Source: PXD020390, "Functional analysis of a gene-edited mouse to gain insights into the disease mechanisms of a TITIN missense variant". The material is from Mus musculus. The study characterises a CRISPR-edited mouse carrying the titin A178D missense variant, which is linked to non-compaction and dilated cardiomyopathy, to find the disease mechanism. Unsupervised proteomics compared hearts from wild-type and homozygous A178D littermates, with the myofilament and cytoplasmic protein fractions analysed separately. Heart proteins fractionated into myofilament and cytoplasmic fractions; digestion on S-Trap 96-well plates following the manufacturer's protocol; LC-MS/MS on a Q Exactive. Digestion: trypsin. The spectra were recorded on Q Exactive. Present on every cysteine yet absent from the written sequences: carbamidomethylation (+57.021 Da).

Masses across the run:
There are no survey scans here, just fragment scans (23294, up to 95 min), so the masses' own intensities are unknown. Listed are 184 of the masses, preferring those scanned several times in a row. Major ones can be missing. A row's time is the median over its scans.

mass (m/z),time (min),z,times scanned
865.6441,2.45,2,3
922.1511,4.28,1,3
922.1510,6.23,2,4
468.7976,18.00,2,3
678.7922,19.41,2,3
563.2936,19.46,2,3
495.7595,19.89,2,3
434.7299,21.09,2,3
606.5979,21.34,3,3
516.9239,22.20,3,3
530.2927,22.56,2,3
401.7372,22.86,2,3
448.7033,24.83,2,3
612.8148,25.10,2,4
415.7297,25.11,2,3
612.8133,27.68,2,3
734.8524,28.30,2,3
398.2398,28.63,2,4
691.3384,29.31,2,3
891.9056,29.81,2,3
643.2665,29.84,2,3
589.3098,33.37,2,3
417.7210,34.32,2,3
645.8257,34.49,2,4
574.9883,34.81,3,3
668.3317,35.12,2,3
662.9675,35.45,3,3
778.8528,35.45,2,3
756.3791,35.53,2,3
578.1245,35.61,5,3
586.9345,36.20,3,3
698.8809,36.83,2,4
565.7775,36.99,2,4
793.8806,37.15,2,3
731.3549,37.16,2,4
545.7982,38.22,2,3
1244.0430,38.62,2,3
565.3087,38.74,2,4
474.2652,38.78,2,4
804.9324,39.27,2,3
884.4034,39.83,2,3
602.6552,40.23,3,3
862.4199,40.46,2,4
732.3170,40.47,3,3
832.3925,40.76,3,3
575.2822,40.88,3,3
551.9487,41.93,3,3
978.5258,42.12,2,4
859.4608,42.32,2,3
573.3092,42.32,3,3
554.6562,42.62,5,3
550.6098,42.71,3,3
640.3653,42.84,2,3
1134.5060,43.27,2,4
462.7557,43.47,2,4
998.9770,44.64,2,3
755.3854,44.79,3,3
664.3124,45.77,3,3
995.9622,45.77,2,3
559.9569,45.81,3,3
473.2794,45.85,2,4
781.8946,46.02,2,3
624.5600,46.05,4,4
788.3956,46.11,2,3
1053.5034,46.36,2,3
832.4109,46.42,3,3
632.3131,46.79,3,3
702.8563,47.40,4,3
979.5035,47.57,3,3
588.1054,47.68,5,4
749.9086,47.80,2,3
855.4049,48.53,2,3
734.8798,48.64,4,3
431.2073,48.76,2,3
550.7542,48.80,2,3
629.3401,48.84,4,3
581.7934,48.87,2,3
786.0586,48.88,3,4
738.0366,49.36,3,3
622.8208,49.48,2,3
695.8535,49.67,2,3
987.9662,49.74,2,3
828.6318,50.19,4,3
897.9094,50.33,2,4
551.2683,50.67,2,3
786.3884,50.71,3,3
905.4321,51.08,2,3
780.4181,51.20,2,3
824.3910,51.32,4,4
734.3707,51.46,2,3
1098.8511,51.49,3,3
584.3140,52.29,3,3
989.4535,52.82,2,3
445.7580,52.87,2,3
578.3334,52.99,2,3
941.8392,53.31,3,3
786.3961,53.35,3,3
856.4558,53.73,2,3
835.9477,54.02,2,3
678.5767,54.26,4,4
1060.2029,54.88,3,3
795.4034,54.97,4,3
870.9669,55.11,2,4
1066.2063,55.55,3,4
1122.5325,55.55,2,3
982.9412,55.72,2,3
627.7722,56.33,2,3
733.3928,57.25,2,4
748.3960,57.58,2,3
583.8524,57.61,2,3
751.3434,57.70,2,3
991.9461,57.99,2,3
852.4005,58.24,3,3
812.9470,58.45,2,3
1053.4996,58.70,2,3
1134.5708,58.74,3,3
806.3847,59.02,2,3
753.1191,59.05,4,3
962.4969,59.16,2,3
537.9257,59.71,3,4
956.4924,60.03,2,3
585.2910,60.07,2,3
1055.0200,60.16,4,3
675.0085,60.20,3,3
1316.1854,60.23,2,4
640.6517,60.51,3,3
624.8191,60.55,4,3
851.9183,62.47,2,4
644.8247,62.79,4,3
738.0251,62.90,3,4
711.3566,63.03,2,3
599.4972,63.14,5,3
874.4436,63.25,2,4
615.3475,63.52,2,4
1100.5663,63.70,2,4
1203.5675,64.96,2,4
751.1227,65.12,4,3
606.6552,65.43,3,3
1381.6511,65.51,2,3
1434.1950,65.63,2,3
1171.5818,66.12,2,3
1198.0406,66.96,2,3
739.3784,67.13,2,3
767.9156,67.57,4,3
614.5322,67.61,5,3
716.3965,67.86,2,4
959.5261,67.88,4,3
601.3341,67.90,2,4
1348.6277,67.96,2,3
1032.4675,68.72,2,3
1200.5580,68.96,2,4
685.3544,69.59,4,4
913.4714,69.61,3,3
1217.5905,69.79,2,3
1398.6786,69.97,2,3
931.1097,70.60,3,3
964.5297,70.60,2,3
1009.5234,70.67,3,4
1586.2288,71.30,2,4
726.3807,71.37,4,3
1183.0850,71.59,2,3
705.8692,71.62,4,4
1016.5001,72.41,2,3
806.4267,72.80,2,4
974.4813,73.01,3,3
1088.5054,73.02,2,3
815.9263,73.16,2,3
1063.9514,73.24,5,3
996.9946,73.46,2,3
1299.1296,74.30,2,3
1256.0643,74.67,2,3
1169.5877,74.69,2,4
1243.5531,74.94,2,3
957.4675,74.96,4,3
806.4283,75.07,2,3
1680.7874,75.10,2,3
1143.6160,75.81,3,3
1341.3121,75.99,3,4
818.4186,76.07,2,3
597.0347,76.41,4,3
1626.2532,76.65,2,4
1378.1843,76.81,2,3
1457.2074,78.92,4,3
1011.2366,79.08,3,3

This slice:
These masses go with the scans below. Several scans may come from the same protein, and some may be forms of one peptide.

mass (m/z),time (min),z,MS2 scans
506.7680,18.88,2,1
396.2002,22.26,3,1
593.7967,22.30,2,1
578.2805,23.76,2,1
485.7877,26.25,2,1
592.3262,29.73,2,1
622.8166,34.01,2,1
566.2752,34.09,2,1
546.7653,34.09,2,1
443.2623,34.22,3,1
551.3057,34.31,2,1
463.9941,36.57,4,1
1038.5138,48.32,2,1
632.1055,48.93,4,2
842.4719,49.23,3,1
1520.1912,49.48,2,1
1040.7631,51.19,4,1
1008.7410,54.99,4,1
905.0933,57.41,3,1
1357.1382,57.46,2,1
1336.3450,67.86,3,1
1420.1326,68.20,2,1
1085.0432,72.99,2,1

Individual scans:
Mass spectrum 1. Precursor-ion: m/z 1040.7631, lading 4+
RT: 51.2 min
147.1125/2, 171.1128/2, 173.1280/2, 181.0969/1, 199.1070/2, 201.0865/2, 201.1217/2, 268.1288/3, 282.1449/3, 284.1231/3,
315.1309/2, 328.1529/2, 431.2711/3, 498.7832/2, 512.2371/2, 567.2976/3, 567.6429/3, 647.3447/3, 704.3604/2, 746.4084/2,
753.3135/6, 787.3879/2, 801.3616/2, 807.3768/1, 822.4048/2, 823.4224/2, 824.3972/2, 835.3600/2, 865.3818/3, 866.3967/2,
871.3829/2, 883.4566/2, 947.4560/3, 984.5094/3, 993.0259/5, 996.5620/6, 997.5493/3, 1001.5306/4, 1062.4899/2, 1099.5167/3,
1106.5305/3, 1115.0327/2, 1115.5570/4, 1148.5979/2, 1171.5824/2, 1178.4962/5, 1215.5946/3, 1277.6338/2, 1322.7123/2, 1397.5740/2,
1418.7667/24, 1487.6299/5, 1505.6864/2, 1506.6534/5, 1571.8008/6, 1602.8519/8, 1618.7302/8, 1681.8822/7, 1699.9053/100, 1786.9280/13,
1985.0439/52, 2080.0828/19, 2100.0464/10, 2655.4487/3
Peptide candidates:
* AENEAGVGHPSEPTEILSIEDPTSPPSPPLDLHVTDAGRK - 90%
Interpreted peaks:
147.1125	y1
171.1128	internal PT-CO
173.1280	internal LS-CO
181.0969	internal PT-H2O
199.1070	internal PT
201.0865	b2
201.1217	internal LS
282.1449	internal SPP
315.1309	b3
431.2711	y4
498.7832	y9(2+)
512.2371	internal PSEPT
647.3447	y6
746.4084	y7
801.3616	b16-NH3(2+)
865.3818	b9
866.3967	b17(2+)
984.5094	y19-NH3(2+)
993.0259	y19(2+)
996.5620	y9
1106.5305	y21-NH3(2+)
1171.5824	y22(2+)
1178.4962	b12
1418.7667	y13
1487.6299	b15-H2O
1602.8519	y15
1618.7302	b16
1681.8822	y16-H2O
1699.9053	y16
1786.9280	y17
1985.0439	y19
2100.0464	y20
2655.4487	y25

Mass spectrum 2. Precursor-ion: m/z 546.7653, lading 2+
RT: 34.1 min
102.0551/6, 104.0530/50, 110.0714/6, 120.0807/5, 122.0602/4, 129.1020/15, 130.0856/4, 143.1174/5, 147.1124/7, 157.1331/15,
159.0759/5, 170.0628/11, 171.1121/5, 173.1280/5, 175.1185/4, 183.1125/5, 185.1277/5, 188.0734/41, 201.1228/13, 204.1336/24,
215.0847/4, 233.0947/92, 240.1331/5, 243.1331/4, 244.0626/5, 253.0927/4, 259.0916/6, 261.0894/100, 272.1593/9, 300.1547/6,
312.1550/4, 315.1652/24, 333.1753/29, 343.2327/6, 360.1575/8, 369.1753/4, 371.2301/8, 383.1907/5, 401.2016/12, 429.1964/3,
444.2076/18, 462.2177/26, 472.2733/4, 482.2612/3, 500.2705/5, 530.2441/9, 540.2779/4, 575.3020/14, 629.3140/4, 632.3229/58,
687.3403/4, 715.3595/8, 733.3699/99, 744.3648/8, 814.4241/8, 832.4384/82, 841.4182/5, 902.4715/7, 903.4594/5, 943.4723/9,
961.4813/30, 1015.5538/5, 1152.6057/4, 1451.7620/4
Peptide candidates:
* MEVTGLEEGK - 99%
Interpreted peaks:
102.0551	Imm-E
104.0530	Imm-M
129.1020	y1-H2O
130.0856	y1-NH3
143.1174	internal GL-CO
147.1124	y1
159.0759	internal TG
171.1121	internal GL
173.1280	internal VT-CO
183.1125	internal VT-H2O
201.1228	internal VT
204.1336	y2
233.0947	a2
243.1331	internal LE
259.0916	internal EE
261.0894	b2
272.1593	internal TGL
300.1547	internal GLE
315.1652	y3-H2O
333.1753	y3
360.1575	b3
371.2301	internal VTGL
401.2016	internal TGLE
429.1964	internal GLEE
444.2076	y4-H2O
462.2177	y4
575.3020	y5
632.3229	y6
715.3595	y7-H2O
733.3699	y7
814.4241	y8-H2O
832.4384	y8
943.4723	y9-H2O
961.4813	y9

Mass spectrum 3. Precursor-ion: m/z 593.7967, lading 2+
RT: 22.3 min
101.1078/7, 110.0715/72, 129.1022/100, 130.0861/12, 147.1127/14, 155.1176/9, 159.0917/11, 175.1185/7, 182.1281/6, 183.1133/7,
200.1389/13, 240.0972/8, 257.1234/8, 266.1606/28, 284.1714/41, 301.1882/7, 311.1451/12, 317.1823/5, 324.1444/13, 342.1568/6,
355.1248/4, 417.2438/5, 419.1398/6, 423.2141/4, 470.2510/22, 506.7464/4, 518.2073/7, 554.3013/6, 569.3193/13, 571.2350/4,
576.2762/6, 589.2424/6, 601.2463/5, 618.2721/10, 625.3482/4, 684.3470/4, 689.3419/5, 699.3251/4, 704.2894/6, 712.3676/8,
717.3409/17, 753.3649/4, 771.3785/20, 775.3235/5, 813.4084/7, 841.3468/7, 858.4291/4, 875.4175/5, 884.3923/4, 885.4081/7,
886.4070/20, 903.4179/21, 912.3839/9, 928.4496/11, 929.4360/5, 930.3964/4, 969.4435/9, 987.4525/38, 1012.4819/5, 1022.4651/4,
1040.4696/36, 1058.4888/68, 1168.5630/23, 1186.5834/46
Peptide candidates:
* KATDSDVWHK - 99%
Interpreted peaks:
101.1078	a1
110.0715	Imm-H
129.1022	y1-H2O
130.0861	y1-NH3
147.1127	y1
159.0917	Imm-W
182.1281	b2-H2O
183.1133	b2-NH3
200.1389	b2
266.1606	y2-H2O
284.1714	y2
301.1882	b3
324.1444	internal WH
419.1398	internal TDSD
423.2141	internal VWH
470.2510	y3
569.3193	y4
601.2463	b6-NH3
618.2721	b6
684.3470	y5
689.3419	a7
699.3251	b7-H2O
717.3409	b7
753.3649	y6-H2O
771.3785	y6
885.4081	b8-H2O
886.4070	y7
903.4179	b8
969.4435	y8-H2O
987.4525	y8
1012.4819	a9
1022.4651	b9-H2O
1040.4696	b9
1058.4888	y9
1186.5834	prec

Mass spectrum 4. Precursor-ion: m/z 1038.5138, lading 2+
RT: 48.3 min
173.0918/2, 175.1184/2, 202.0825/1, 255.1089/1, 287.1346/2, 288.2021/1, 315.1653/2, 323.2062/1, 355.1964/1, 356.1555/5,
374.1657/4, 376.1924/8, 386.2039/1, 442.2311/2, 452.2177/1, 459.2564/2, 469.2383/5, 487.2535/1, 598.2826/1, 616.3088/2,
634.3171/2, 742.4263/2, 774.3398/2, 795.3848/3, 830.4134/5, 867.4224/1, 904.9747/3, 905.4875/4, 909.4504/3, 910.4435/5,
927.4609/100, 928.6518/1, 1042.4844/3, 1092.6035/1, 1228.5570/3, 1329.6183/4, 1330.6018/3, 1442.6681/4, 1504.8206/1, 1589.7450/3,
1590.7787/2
Peptide candidates:
* TANSIFLTWDPPKNDGGSR - 99%
Interpreted peaks:
173.0918	b2
175.1184	y1
202.0825	internal NS
287.1346	b3
315.1653	internal NSI
323.2062	internal PPK
356.1555	b4-H2O
374.1657	b4
376.1924	y4
386.2039	internal ANSI
459.2564	a5
469.2383	b5-H2O
487.2535	b5
616.3088	b6-H2O
634.3171	b6
795.3848	y14(2+)
830.4134	y8
909.4504	y9-H2O
910.4435	y9-NH3
927.4609	y9
1042.4844	y10
1228.5570	y11
1329.6183	y12
1589.7450	y14

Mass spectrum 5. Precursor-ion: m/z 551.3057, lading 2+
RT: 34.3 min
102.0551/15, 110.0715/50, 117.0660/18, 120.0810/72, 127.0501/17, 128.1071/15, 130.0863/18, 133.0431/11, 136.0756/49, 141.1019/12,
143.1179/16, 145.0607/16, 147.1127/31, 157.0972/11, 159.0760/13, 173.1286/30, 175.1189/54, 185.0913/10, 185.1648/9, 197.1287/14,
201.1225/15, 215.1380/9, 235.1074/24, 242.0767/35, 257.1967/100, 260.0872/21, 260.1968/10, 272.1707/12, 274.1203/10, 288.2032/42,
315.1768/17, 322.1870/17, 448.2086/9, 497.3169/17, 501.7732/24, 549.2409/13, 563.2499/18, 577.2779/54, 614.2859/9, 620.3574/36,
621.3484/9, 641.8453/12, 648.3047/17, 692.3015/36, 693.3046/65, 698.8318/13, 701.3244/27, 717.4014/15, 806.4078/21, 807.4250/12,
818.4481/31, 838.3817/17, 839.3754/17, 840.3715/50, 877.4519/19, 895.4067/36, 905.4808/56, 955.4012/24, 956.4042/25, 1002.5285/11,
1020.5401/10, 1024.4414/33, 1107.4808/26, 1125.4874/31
Peptide candidates:
* VPSTGYPRPK - 99%
Interpreted peaks:
130.0863	y1-NH3
136.0756	Imm-Y
147.1127	y1
197.1287	b2
497.3169	y4
501.7732	y9(2+)
717.4014	y6
818.4481	y7
905.4808	y8
1002.5285	y9

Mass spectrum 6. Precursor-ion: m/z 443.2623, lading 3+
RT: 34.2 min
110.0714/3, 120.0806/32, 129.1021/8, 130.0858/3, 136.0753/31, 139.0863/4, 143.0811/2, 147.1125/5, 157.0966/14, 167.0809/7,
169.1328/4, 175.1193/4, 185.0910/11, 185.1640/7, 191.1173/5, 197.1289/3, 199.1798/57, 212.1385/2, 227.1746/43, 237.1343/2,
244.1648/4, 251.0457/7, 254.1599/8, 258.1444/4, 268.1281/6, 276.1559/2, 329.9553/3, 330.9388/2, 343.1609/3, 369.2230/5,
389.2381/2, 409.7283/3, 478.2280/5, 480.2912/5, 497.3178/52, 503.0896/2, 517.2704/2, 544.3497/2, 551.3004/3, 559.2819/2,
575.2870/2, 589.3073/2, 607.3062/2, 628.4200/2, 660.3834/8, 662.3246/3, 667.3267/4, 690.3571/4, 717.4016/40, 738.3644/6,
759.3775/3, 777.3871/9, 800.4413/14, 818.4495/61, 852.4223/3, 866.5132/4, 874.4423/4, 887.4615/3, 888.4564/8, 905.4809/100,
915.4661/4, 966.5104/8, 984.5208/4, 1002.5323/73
Against scan 5, this peptide measures about 226.17 Da heavier. Shared peaks include scan 5's y1, y4, y6, y7, y8 and y9.
Peptide candidates:
* ILVPSTGYPRPK - 99%
Interpreted peaks:
129.1021	y1-H2O
130.0858	y1-NH3
136.0753	Imm-Y
147.1125	y1
157.0966	internal PS-CO
167.0809	internal PS-H2O
169.1328	internal VP-CO
185.0910	internal PS
197.1289	internal VP
199.1798	a2
227.1746	b2
244.1648	y2
254.1599	internal PR
343.1609	internal PSTG
409.7283	y7(2+)
480.2912	y4-NH3
497.3178	y4
551.3004	y10(2+)
660.3834	y5
717.4016	y6
800.4413	y7-H2O
818.4495	y7
888.4564	y8-NH3
905.4809	y8
984.5208	y9-H2O
1002.5323	y9

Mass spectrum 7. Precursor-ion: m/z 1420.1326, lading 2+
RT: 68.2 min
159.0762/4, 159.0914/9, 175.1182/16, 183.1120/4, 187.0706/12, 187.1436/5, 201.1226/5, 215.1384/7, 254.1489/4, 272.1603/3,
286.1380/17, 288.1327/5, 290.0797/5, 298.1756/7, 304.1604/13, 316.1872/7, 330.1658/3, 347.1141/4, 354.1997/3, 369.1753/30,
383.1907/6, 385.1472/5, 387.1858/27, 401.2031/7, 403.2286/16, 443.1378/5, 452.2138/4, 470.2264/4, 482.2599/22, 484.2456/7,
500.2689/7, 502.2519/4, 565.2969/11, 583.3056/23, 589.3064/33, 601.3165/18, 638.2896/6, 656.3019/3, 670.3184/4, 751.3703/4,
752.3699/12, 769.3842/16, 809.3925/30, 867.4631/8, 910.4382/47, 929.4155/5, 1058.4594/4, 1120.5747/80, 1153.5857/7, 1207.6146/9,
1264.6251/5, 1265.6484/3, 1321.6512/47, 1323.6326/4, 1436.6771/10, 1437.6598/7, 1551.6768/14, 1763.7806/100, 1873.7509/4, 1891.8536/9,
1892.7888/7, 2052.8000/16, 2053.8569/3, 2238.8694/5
Peptide candidates:
* DAVTLTWCEPDDDGGSPITGYWVER - 99%
Interpreted peaks:
159.0762	a2
159.0914	Imm-W
175.1182	y1
183.1120	internal VT-H2O
187.0706	b2
187.1436	internal TL-CO
201.1226	internal VT
215.1384	internal TL
254.1489	internal AVT-H2O
272.1603	internal AVT
286.1380	b3
288.1327	internal TW
290.0797	internal CE
298.1756	internal SPI
304.1604	y2
316.1872	internal TLT
347.1141	internal WC
369.1753	b4-H2O
387.1858	b4
403.2286	y3
443.1378	internal PDDD
482.2599	b5-H2O
500.2689	b5
583.3056	b6-H2O
589.3064	y4
601.3165	b6
752.3699	y5
769.3842	b7-H2O
809.3925	y6
910.4382	y7
929.4155	b8-H2O
1058.4594	b9-H2O
1120.5747	y9
1207.6146	y10
1264.6251	y11
1321.6512	y12
1436.6771	y13
1763.7806	y16

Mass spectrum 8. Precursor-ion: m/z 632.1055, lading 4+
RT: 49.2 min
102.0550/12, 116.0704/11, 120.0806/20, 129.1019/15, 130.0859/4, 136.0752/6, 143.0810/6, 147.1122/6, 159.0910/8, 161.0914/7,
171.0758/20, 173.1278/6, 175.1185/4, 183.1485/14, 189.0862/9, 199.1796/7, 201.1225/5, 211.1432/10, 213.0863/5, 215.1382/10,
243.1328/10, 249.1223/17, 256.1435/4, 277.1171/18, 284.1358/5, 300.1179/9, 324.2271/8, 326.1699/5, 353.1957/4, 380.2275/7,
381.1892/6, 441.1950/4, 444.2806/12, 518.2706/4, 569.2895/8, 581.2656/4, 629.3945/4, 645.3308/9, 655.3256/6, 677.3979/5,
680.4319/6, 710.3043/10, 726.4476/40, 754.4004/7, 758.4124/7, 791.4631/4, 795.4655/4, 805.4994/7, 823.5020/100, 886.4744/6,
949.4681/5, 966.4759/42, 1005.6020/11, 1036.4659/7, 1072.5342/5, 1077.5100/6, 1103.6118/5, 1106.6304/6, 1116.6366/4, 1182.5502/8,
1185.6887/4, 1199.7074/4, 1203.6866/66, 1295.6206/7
Peptide candidates:
* STEPILIKDPIDPPWPPGKPTVK - 90%
Interpreted peaks:
102.0550	Imm-E
129.1019	y1-H2O
130.0859	y1-NH3
147.1122	y1
159.0910	Imm-W
161.0914	a2
171.0758	b2-H2O
173.1278	internal TV-CO
183.1485	internal PI-CO
189.0862	b2
201.1225	internal TV
211.1432	internal PI
213.0863	internal DP
256.1435	internal PW-CO
284.1358	internal PW
300.1179	b3-H2O
324.2271	internal PIL
326.1699	internal DPI
380.2275	internal PPGK
381.1892	internal PPW
441.1950	internal DPID
444.2806	y4
629.3945	y6
680.4319	internal PILIKD
726.4476	y7
823.5020	y8
1106.6304	y10
1203.6866	y11

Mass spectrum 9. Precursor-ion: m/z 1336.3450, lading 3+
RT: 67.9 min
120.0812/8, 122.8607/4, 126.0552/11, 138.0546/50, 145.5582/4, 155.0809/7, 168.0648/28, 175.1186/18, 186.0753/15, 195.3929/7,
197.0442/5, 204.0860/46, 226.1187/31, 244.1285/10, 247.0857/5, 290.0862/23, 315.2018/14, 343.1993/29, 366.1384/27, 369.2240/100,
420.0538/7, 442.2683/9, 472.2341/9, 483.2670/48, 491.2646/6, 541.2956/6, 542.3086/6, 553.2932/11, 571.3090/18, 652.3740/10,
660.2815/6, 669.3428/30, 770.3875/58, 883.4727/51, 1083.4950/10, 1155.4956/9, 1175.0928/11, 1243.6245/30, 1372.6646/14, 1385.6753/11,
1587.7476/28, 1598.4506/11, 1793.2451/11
Peptide candidates:
* ATAVVEVNVLDKPGPPAAFDITDVTNESCLLTWNPPR - 90%
Interpreted peaks:
120.0812	Imm-F
155.0809	b2-H2O
175.1186	y1
226.1187	b3-H2O
244.1285	b3
315.2018	a4
343.1993	b4
369.2240	y3
442.2683	b5
483.2670	y4
553.2932	b6-H2O
571.3090	b6
652.3740	b7-H2O
669.3428	y5
770.3875	y6
883.4727	b9
1243.6245	y10
1372.6646	y11
1587.7476	y13

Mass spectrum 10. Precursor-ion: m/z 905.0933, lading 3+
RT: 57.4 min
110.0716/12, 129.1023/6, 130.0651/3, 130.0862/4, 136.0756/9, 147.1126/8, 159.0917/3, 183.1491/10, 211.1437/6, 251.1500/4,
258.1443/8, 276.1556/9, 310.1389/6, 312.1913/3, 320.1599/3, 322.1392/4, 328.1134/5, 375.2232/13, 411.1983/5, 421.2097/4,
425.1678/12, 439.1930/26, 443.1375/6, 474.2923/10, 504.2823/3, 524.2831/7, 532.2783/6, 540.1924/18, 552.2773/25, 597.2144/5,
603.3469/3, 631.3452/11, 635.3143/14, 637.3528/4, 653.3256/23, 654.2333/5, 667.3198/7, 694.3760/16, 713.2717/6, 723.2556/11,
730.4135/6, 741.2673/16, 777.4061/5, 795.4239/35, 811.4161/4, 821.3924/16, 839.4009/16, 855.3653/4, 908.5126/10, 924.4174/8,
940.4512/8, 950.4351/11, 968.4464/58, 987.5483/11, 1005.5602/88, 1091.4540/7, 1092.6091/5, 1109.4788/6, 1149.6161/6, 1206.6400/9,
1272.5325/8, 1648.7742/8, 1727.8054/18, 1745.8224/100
Peptide candidates:
* DSVHLTWEPPDDDGGSPLTGYVVEK - 99%
Interpreted peaks:
110.0716	Imm-H
129.1023	y1-H2O
130.0862	y1-NH3
136.0756	Imm-Y
147.1126	y1
159.0917	Imm-W
183.1491	internal PL-CO
211.1437	internal PL
251.1500	internal HL
258.1443	y2-H2O
276.1556	y2
310.1389	internal PPD
312.1913	internal PLT
320.1599	internal GYV
322.1392	internal TGY
328.1134	internal PDD
375.2232	y3
411.1983	b7-H2O(2+)
421.2097	internal TGYV
425.1678	internal PPDD
439.1930	b4
443.1375	internal PDDD
474.2923	y4
524.2831	a5
532.2783	internal PLTGY
540.1924	internal PPDDD
552.2773	b5
597.2144	internal PPDDDG
631.3452	internal PLTGYV
635.3143	b6-H2O
637.3528	y5
653.3256	b6
694.3760	y6
777.4061	y7-H2O
795.4239	y7
821.3924	b7-H2O
839.4009	b7
908.5126	y8
940.4512	a8
950.4351	b8-H2O
968.4464	b8
987.5483	y9-H2O
1005.5602	y9
1149.6161	y11
1206.6400	y12
1648.7742	y16
1727.8054	y17-H2O
1745.8224	y17

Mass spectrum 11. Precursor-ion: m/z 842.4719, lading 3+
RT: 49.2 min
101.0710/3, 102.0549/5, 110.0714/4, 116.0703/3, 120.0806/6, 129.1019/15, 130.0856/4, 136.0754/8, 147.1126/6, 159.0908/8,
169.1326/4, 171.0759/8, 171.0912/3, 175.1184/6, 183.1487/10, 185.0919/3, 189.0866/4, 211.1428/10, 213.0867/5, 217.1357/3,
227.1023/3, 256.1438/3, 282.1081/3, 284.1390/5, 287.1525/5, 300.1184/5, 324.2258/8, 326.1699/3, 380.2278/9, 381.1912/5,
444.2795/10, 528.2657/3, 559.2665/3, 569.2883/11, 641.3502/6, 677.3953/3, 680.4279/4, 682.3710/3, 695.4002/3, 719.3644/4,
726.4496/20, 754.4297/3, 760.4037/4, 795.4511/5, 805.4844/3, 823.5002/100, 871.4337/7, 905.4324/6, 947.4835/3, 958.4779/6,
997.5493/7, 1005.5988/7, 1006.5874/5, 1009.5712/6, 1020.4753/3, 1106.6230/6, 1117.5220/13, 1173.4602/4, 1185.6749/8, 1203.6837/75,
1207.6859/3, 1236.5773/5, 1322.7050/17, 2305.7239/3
The same neutral mass as scan 8, in a different charge state and at about the same time. Shared peaks include scan 8's b2, y1, y4, y7, y8, y10 and y11.
Peptide candidates:
* STEPILIKDPIDPPWPPGKPTVK - 99%
Interpreted peaks:
102.0549	Imm-E
129.1019	y1-H2O
130.0856	y1-NH3
147.1126	y1
159.0908	Imm-W
171.0759	b2-H2O
183.1487	internal PI-CO
185.0919	internal DP-CO
189.0866	b2
211.1428	internal PI
213.0867	internal DP
227.1023	internal EP
256.1438	internal PW-CO
284.1390	internal PW
300.1184	b3-H2O
324.2258	internal PIL
326.1699	internal DPI
380.2278	internal PPGK
381.1912	internal PPW
444.2795	y4
528.2657	b5
641.3502	b6
680.4279	internal PILIKD
726.4496	y7
754.4297	b7
805.4844	y8-H2O
823.5002	y8
997.5493	b9
1009.5712	y9
1106.6230	y10
1185.6749	y11-H2O
1203.6837	y11
1207.6859	b11
1322.7050	b12

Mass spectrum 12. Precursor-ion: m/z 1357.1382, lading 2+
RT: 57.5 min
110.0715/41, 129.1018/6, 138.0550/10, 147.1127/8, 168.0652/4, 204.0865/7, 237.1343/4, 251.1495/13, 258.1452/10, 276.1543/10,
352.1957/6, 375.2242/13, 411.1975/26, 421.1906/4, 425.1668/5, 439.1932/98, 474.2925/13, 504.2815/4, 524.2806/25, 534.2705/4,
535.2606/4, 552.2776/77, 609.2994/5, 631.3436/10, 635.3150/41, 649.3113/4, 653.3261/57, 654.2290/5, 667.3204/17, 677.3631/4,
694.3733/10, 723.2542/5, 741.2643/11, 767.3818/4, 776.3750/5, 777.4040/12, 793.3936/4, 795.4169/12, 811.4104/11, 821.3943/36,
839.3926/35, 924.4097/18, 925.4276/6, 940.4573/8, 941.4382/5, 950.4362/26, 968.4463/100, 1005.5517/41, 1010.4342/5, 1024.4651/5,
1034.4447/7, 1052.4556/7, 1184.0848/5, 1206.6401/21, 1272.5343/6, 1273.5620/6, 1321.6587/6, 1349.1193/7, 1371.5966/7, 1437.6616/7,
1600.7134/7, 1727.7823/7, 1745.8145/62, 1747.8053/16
Same neutral mass as scan 10, at another charge and at about the same time. The peaks in common include that scan's y2, y3, y4, y6, y7, y9, y12 and y17.
Peptide candidates:
* DSVHLTWEPPDDDGGSPLTGYVVEK - 99%
Interpreted peaks:
110.0715	Imm-H
129.1018	y1-H2O
147.1127	y1
237.1343	internal VH
251.1495	internal HL
258.1452	y2-H2O
276.1543	y2
352.1957	internal HLT
375.2242	y3
411.1975	a4
421.1906	b4-H2O
425.1668	internal PPDD
439.1932	b4
474.2925	y4
524.2806	a5
534.2705	b5-H2O
552.2776	b5
631.3436	internal PLTGYV
635.3150	b6-H2O
653.3261	b6
677.3631	y6-NH3
694.3733	y6
776.3750	y15(2+)
777.4040	y7-H2O
795.4169	y7
811.4104	a7
821.3943	b7-H2O
839.3926	b7
940.4573	a8
950.4362	b8-H2O
968.4463	b8
1005.5517	y9
1010.4342	b19(2+)
1206.6401	y12
1321.6587	y13
1727.7823	y17-H2O
1745.8145	y17

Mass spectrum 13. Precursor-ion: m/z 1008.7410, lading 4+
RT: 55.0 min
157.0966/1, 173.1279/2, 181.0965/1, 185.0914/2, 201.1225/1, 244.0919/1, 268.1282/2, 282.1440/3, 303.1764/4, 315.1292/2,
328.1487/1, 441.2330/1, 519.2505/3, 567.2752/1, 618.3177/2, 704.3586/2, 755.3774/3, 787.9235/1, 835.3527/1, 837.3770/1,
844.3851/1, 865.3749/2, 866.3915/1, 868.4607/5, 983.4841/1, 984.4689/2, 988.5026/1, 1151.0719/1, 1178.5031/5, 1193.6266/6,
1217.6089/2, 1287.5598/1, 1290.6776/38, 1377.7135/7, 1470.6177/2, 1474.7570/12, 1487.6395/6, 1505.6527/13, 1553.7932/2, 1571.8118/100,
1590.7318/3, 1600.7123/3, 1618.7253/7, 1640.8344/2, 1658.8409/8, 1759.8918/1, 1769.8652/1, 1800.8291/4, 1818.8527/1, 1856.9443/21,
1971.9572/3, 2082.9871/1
Compared with scan 1, this peptide measures about 128.09 Da lighter. Recurring here: scan 1's b3, b9, b12 and b16. Shifted by that mass: scan 1's y4 to 303.1764 (y3 here), y6 to 519.2505 (y5 here), y7 to 618.3177 (y6 here), y9 to 868.4607 (y8 here), y13 to 1290.6776 (y12 here).
Peptide candidates:
* AENEAGVGHPSEPTEILSIEDPTSPPSPPLDLHVTDAGR - 99%
Interpreted peaks:
157.0966	internal GV
173.1279	internal LS-CO
185.0914	internal PS
201.1225	internal LS
244.0919	internal EN
282.1440	internal SPP
303.1764	y3
315.1292	b3
328.1487	internal EPT
441.2330	internal PTEI
519.2505	y5
567.2752	internal PTSPPS
618.3177	y6
755.3774	y7
837.3770	a9
865.3749	b9
868.4607	y8
983.4841	y9
1151.0719	y22(2+)
1178.5031	b12
1193.6266	y11
1290.6776	y12
1377.7135	y13
1474.7570	y14
1487.6395	b15-H2O
1505.6527	b15
1553.7932	y15-H2O
1571.8118	y15
1590.7318	a16
1600.7123	b16-H2O
1618.7253	b16
1640.8344	y16-H2O
1658.8409	y16
1759.8918	y17
1800.8291	b18-H2O
1818.8527	b18
1856.9443	y18
1971.9572	y19
2082.9871	y20-H2O

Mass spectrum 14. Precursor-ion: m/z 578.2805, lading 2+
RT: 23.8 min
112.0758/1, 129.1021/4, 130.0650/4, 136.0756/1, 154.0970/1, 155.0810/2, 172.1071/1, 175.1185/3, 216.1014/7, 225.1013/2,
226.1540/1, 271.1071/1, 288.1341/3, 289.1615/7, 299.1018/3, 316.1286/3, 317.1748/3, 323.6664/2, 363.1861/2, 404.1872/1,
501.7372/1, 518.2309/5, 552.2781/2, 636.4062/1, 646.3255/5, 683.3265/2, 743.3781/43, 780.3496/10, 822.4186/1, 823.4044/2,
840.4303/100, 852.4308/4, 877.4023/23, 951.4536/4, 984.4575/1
Peptide candidates:
* WEPPKNDGGR - 99%
Interpreted peaks:
175.1185	y1
226.1540	internal PK
288.1341	a2
289.1615	y3
316.1286	b2
323.6664	y6(2+)
363.1861	y7-H2O(2+)
404.1872	y4
518.2309	y5
552.2781	internal PPKND
646.3255	y6
743.3781	y7
822.4186	y8-H2O
823.4044	y8-NH3
840.4303	y8
951.4536	y9-H2O

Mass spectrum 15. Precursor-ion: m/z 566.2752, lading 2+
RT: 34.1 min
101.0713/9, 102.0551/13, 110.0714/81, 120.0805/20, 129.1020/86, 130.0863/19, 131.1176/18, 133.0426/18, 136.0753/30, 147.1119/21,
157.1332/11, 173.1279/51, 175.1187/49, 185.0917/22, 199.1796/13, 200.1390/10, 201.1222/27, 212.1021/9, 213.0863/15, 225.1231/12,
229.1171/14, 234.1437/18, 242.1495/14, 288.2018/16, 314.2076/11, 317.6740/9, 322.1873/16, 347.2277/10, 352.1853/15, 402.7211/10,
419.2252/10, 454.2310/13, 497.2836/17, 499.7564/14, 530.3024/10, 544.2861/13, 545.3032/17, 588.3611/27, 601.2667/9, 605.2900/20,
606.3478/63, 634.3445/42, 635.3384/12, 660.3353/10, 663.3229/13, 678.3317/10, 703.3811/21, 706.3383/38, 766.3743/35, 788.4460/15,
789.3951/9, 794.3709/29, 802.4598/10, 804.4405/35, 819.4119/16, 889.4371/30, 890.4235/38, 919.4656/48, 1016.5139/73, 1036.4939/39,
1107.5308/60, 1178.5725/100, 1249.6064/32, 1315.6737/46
Peptide candidates:
* DPDTDKWVR - 99%
Interpreted peaks:
175.1187	y1
185.0917	a2
213.0863	b2
402.7211	y6(2+)
499.7564	y8-H2O(2+)
588.3611	y4
703.3811	y5
804.4405	y6
919.4656	y7
1016.5139	y8

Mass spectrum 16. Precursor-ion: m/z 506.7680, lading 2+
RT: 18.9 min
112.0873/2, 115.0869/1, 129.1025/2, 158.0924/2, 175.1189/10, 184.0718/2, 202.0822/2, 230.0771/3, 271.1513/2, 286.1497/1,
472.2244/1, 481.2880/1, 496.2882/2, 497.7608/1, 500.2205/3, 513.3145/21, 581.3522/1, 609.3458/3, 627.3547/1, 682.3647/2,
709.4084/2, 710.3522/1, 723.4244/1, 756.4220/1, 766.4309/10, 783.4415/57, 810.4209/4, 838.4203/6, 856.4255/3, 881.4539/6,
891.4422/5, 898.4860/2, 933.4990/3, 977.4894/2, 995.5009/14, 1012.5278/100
Peptide candidates:
* NDGGRPIQR - 99%
Interpreted peaks:
112.0873	Imm-R-NH3
158.0924	y1-NH3
175.1189	y1
202.0822	a2
230.0771	b2
271.1513	internal GGR
286.1497	y2-NH3
472.2244	a5
496.2882	y4-NH3
497.7608	prec-H2O(2+)
500.2205	b5
513.3145	y4
682.3647	a7
709.4084	y6-NH3
710.3522	b7
766.4309	y7-NH3
810.4209	a8
838.4203	b8
881.4539	y8-NH3
898.4860	y8
1012.5278	prec

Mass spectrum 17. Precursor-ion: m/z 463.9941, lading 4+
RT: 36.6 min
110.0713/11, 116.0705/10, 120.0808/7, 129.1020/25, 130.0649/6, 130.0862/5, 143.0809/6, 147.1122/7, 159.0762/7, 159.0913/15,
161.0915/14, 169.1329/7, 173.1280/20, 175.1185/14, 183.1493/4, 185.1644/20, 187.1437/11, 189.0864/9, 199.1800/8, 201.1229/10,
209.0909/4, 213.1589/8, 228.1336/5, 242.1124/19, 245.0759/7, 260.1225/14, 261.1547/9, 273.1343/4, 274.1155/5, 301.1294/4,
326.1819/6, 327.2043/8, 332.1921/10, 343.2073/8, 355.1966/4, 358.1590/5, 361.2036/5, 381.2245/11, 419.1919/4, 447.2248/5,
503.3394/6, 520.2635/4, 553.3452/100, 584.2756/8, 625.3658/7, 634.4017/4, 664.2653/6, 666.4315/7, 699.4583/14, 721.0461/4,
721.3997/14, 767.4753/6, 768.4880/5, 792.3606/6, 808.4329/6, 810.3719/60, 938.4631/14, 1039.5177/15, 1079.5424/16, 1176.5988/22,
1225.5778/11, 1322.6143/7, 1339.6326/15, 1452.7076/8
Peptide candidates:
* TSLVLNWTKPEHDGGAK - 99%
Interpreted peaks:
110.0713	Imm-H
129.1020	y1-H2O
130.0862	y1-NH3
147.1122	y1
159.0913	Imm-W
161.0915	a2
189.0864	b2
201.1229	y2-NH3
327.2043	internal VLN
332.1921	y4
355.1966	internal KPE
447.2248	y5
520.2635	y10(2+)
584.2756	y6
792.3606	y8-H2O
810.3719	y8
938.4631	y9
1039.5177	y10
1225.5778	y11
1322.6143	y12-NH3
1339.6326	y12
1452.7076	y13

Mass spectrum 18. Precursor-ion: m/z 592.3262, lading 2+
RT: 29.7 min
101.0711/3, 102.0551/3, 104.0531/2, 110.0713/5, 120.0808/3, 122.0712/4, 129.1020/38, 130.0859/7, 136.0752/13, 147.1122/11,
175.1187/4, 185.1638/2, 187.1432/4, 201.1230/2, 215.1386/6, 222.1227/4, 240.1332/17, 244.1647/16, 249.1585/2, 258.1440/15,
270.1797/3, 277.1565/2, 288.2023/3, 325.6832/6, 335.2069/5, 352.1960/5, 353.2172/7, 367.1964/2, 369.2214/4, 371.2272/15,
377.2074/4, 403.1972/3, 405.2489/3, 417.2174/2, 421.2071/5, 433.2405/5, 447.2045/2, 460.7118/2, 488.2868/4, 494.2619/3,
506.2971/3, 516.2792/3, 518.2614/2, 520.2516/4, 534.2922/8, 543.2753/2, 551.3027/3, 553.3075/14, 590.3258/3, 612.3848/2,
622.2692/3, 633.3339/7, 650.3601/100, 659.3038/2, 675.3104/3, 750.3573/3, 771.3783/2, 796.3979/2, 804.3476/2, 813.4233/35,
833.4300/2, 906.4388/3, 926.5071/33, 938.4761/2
Peptide candidates:
* EKLYPPSPPR - 99%
Interpreted peaks:
102.0551	a1
136.0752	Imm-Y
175.1187	y1
240.1332	b2-H2O
258.1440	b2
277.1565	y5(2+)
325.6832	y6(2+)
352.1960	y3-NH3
353.2172	b3-H2O
369.2214	y3
371.2272	b3
405.2489	internal KLY
506.2971	a4
516.2792	b4-H2O
534.2922	b4
553.3075	y5
633.3339	y6-NH3
650.3601	y6
796.3979	y7-NH3
813.4233	y7
926.5071	y8

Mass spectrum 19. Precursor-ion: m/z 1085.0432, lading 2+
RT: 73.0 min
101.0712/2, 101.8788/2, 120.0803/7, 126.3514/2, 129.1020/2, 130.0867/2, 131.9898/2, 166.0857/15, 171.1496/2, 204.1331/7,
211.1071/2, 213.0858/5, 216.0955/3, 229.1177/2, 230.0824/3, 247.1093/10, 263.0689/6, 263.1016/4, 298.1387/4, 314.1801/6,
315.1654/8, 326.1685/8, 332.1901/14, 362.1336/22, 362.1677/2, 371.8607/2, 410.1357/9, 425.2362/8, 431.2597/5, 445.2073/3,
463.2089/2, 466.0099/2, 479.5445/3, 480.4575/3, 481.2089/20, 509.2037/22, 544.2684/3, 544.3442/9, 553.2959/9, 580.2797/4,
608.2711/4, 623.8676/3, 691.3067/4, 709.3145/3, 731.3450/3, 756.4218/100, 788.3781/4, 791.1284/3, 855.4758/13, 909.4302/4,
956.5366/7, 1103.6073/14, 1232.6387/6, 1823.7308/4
Peptide candidates:
* VM(+15.99)DFVTDLEFTVPDLVQGK - 99%
Interpreted peaks:
101.0712	Imm-Q
120.0803	Imm-F
129.1020	y1-H2O
130.0867	y1-NH3
204.1331	y2
213.0858	internal PD
229.1177	internal DL
247.1093	b2
263.0689	internal M(+15.99)D
263.1016	internal DF
298.1387	b3-CH4SO
314.1801	y3-H2O
315.1654	y3-NH3
326.1685	internal PDL
332.1901	y3
362.1336	b3
362.1677	internal DFV
410.1357	internal M(+15.99)DF
425.2362	internal VPDL
431.2597	y4
445.2073	b4-CH4SO
481.2089	a4
509.2037	b4
544.3442	y5
553.2959	internal PDLVQ
580.2797	a5
608.2711	b5
691.3067	b6-H2O
709.3145	b6
756.4218	y7
956.5366	y9
1103.6073	y10
1232.6387	y11

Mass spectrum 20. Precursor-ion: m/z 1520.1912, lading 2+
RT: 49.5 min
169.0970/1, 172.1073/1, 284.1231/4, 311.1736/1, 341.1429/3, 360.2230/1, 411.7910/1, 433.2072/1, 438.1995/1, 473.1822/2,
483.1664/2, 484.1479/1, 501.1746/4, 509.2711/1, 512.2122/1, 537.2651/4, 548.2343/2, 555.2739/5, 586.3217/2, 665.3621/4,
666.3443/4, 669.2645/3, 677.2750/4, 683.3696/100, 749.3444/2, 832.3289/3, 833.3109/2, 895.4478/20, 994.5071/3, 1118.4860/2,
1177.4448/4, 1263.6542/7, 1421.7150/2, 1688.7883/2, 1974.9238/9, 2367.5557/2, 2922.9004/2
Peptide candidates:
* CGPGEPAYTDEPVNMSAPATVPDPPENVK - 90%
Interpreted peaks:
169.0970	internal PA
284.1231	internal PGE
341.1429	internal PEN
360.2230	y3
433.2072	internal PAYT
438.1995	internal PPEN
473.1822	a5
483.1664	b5-H2O
501.1746	b5
537.2651	internal PPENV
548.2343	internal PAYTD
586.3217	y5
665.3621	y6-H2O
666.3443	y6-NH3
669.2645	b7
677.2750	internal PAYTDE
683.3696	y6
832.3289	b8
895.4478	y8
994.5071	y9
1177.4448	b11
1263.6542	y12
1421.7150	y14
1974.9238	y19-NH3

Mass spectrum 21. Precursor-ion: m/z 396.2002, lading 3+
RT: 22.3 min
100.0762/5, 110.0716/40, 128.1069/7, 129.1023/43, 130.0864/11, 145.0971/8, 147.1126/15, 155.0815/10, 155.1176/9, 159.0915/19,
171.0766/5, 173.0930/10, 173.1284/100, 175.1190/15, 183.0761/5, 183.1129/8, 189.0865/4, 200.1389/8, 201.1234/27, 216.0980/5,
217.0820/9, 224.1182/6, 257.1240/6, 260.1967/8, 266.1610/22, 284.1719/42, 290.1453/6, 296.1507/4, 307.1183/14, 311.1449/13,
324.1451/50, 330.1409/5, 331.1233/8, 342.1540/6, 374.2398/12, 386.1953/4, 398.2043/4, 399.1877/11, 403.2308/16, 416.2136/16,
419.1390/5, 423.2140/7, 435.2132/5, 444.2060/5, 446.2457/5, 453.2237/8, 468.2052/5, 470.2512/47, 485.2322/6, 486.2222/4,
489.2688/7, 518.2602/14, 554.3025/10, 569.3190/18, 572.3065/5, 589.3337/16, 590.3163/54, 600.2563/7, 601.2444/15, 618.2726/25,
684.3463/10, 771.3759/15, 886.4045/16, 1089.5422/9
Same neutral mass as scan 3, at another charge and at about the same time. Recurring here: scan 3's b6, y1, y2, y3, y4, y5, y6 and y7.
Peptide candidates:
* KATDSDVWHK - 99%
Interpreted peaks:
110.0716	Imm-H
129.1023	y1-H2O
130.0864	y1-NH3
147.1126	y1
159.0915	Imm-W
183.1129	b2-NH3
200.1389	b2
266.1610	y2-H2O
284.1719	y2
386.1953	y6(2+)
398.2043	b4-H2O
399.1877	b4-NH3
416.2136	b4
419.1390	internal TDSD
423.2140	internal VWH
453.2237	y3-NH3
470.2512	y3
485.2322	b5-H2O
486.2222	b5-NH3
569.3190	y4
600.2563	b6-H2O
601.2444	b6-NH3
618.2726	b6
684.3463	y5
771.3759	y6
886.4045	y7

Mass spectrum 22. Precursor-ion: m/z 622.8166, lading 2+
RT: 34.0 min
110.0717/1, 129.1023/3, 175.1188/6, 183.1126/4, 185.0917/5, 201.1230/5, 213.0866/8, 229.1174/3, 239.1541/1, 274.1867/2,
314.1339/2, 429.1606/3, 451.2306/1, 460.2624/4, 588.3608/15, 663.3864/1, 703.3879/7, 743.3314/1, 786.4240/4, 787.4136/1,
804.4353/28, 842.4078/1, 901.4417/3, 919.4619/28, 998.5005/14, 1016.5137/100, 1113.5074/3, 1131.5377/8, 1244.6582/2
Compared with scan 15, the neutral mass is about 113.08 Da heavier. Recurring here: scan 15's y1, y4, y5, y6, y7 and y8.
Peptide candidates:
* LDPDTDKWVR - 99%
Interpreted peaks:
175.1188	y1
185.0917	internal DP-CO
201.1230	a2
213.0866	internal DP
229.1174	b2
274.1867	y2
314.1339	internal PDT
429.1606	internal DPDT
451.2306	y7-H2O(2+)
460.2624	y3
588.3608	y4
703.3879	y5
743.3314	internal PDTDKW
786.4240	y6-H2O
787.4136	y6-NH3
804.4353	y6
919.4619	y7
998.5005	y8-H2O
1016.5137	y8
1131.5377	y9

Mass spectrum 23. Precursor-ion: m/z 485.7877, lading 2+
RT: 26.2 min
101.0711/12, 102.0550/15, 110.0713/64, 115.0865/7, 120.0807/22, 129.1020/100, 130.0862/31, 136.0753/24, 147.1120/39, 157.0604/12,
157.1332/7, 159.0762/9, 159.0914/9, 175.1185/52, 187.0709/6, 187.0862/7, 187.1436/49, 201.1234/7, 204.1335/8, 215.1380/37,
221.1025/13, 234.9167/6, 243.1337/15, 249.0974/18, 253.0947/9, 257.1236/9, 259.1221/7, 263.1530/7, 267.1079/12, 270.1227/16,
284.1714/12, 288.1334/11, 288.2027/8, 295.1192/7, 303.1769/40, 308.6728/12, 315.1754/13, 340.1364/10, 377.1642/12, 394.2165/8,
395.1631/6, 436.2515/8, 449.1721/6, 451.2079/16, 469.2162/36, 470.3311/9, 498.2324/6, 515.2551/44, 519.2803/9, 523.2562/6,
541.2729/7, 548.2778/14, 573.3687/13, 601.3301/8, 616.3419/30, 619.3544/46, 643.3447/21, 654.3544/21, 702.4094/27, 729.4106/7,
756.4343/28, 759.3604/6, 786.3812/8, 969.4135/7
Peptide candidates:
* TLLKPDQR - 98%
Interpreted peaks:
101.0711	Imm-Q
175.1185	y1
187.1436	a2
215.1380	b2
303.1769	y2
498.2324	y4-NH3
515.2551	y4
643.3447	y5
756.4343	y6

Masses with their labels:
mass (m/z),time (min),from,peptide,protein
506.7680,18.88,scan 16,NDGGRPIQR,Ttn
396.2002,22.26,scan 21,KATDSDVWHK,Ttn
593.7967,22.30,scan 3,KATDSDVWHK,Ttn
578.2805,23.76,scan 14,WEPPKNDGGR,Ttn
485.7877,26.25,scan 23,TLLKPDQR,Ttn
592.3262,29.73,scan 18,EKLYPPSPPR,Ttn
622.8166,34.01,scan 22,LDPDTDKWVR,Ttn
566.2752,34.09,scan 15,DPDTDKWVR,Ttn
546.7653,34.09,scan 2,MEVTGLEEGK,Ttn
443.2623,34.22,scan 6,ILVPSTGYPRPK,Ttn
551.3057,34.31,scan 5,VPSTGYPRPK,Ttn
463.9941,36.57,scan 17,TSLVLNWTKPEHDGGAK,Ttn
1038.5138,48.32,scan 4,TANSIFLTWDPPKNDGGSR,Ttn
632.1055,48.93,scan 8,STEPILIKDPIDPPWPPGKPTVK,Ttn
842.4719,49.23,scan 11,STEPILIKDPIDPPWPPGKPTVK,Ttn
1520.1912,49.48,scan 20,CGPGEPAYTDEPVNMSAPATVPDPPENVK,Ttn
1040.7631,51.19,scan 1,AENEAGVGHPSEPTEILSIEDPTSPPSPPLDLHVTDAGRK,Ttn
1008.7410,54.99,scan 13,AENEAGVGHPSEPTEILSIEDPTSPPSPPLDLHVTDAGR,Ttn
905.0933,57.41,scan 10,DSVHLTWEPPDDDGGSPLTGYVVEK,Ttn
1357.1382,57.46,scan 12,DSVHLTWEPPDDDGGSPLTGYVVEK,Ttn
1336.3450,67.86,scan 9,ATAVVEVNVLDKPGPPAAFDITDVTNESCLLTWNPPR,Ttn
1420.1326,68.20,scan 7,DAVTLTWCEPDDDGGSPITGYWVER,Ttn
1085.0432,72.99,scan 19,VM(+15.99)DFVTDLEFTVPDLVQGK,Ttn

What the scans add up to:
- Scans 1, 2, 3, 4, 5, 6, 7, 8, 9, 10, 11, 12, 13, 14, 15, 16, 17, 18, 19, 20, 21, 22 and 23: 20 peptides of Titin (Ttn, A2ASS6). These scans cover residues 15203-15214, 15291-15315, 15326-15344, 15356-15384, 15389-15407, 15435-15444, 15518-15525, 15561-15597, 15612-15621, 15686-15720, 15760-15782, 15787-15803, 15868-15877, 15993-16006 and 16049-16088 of its 35213 residues.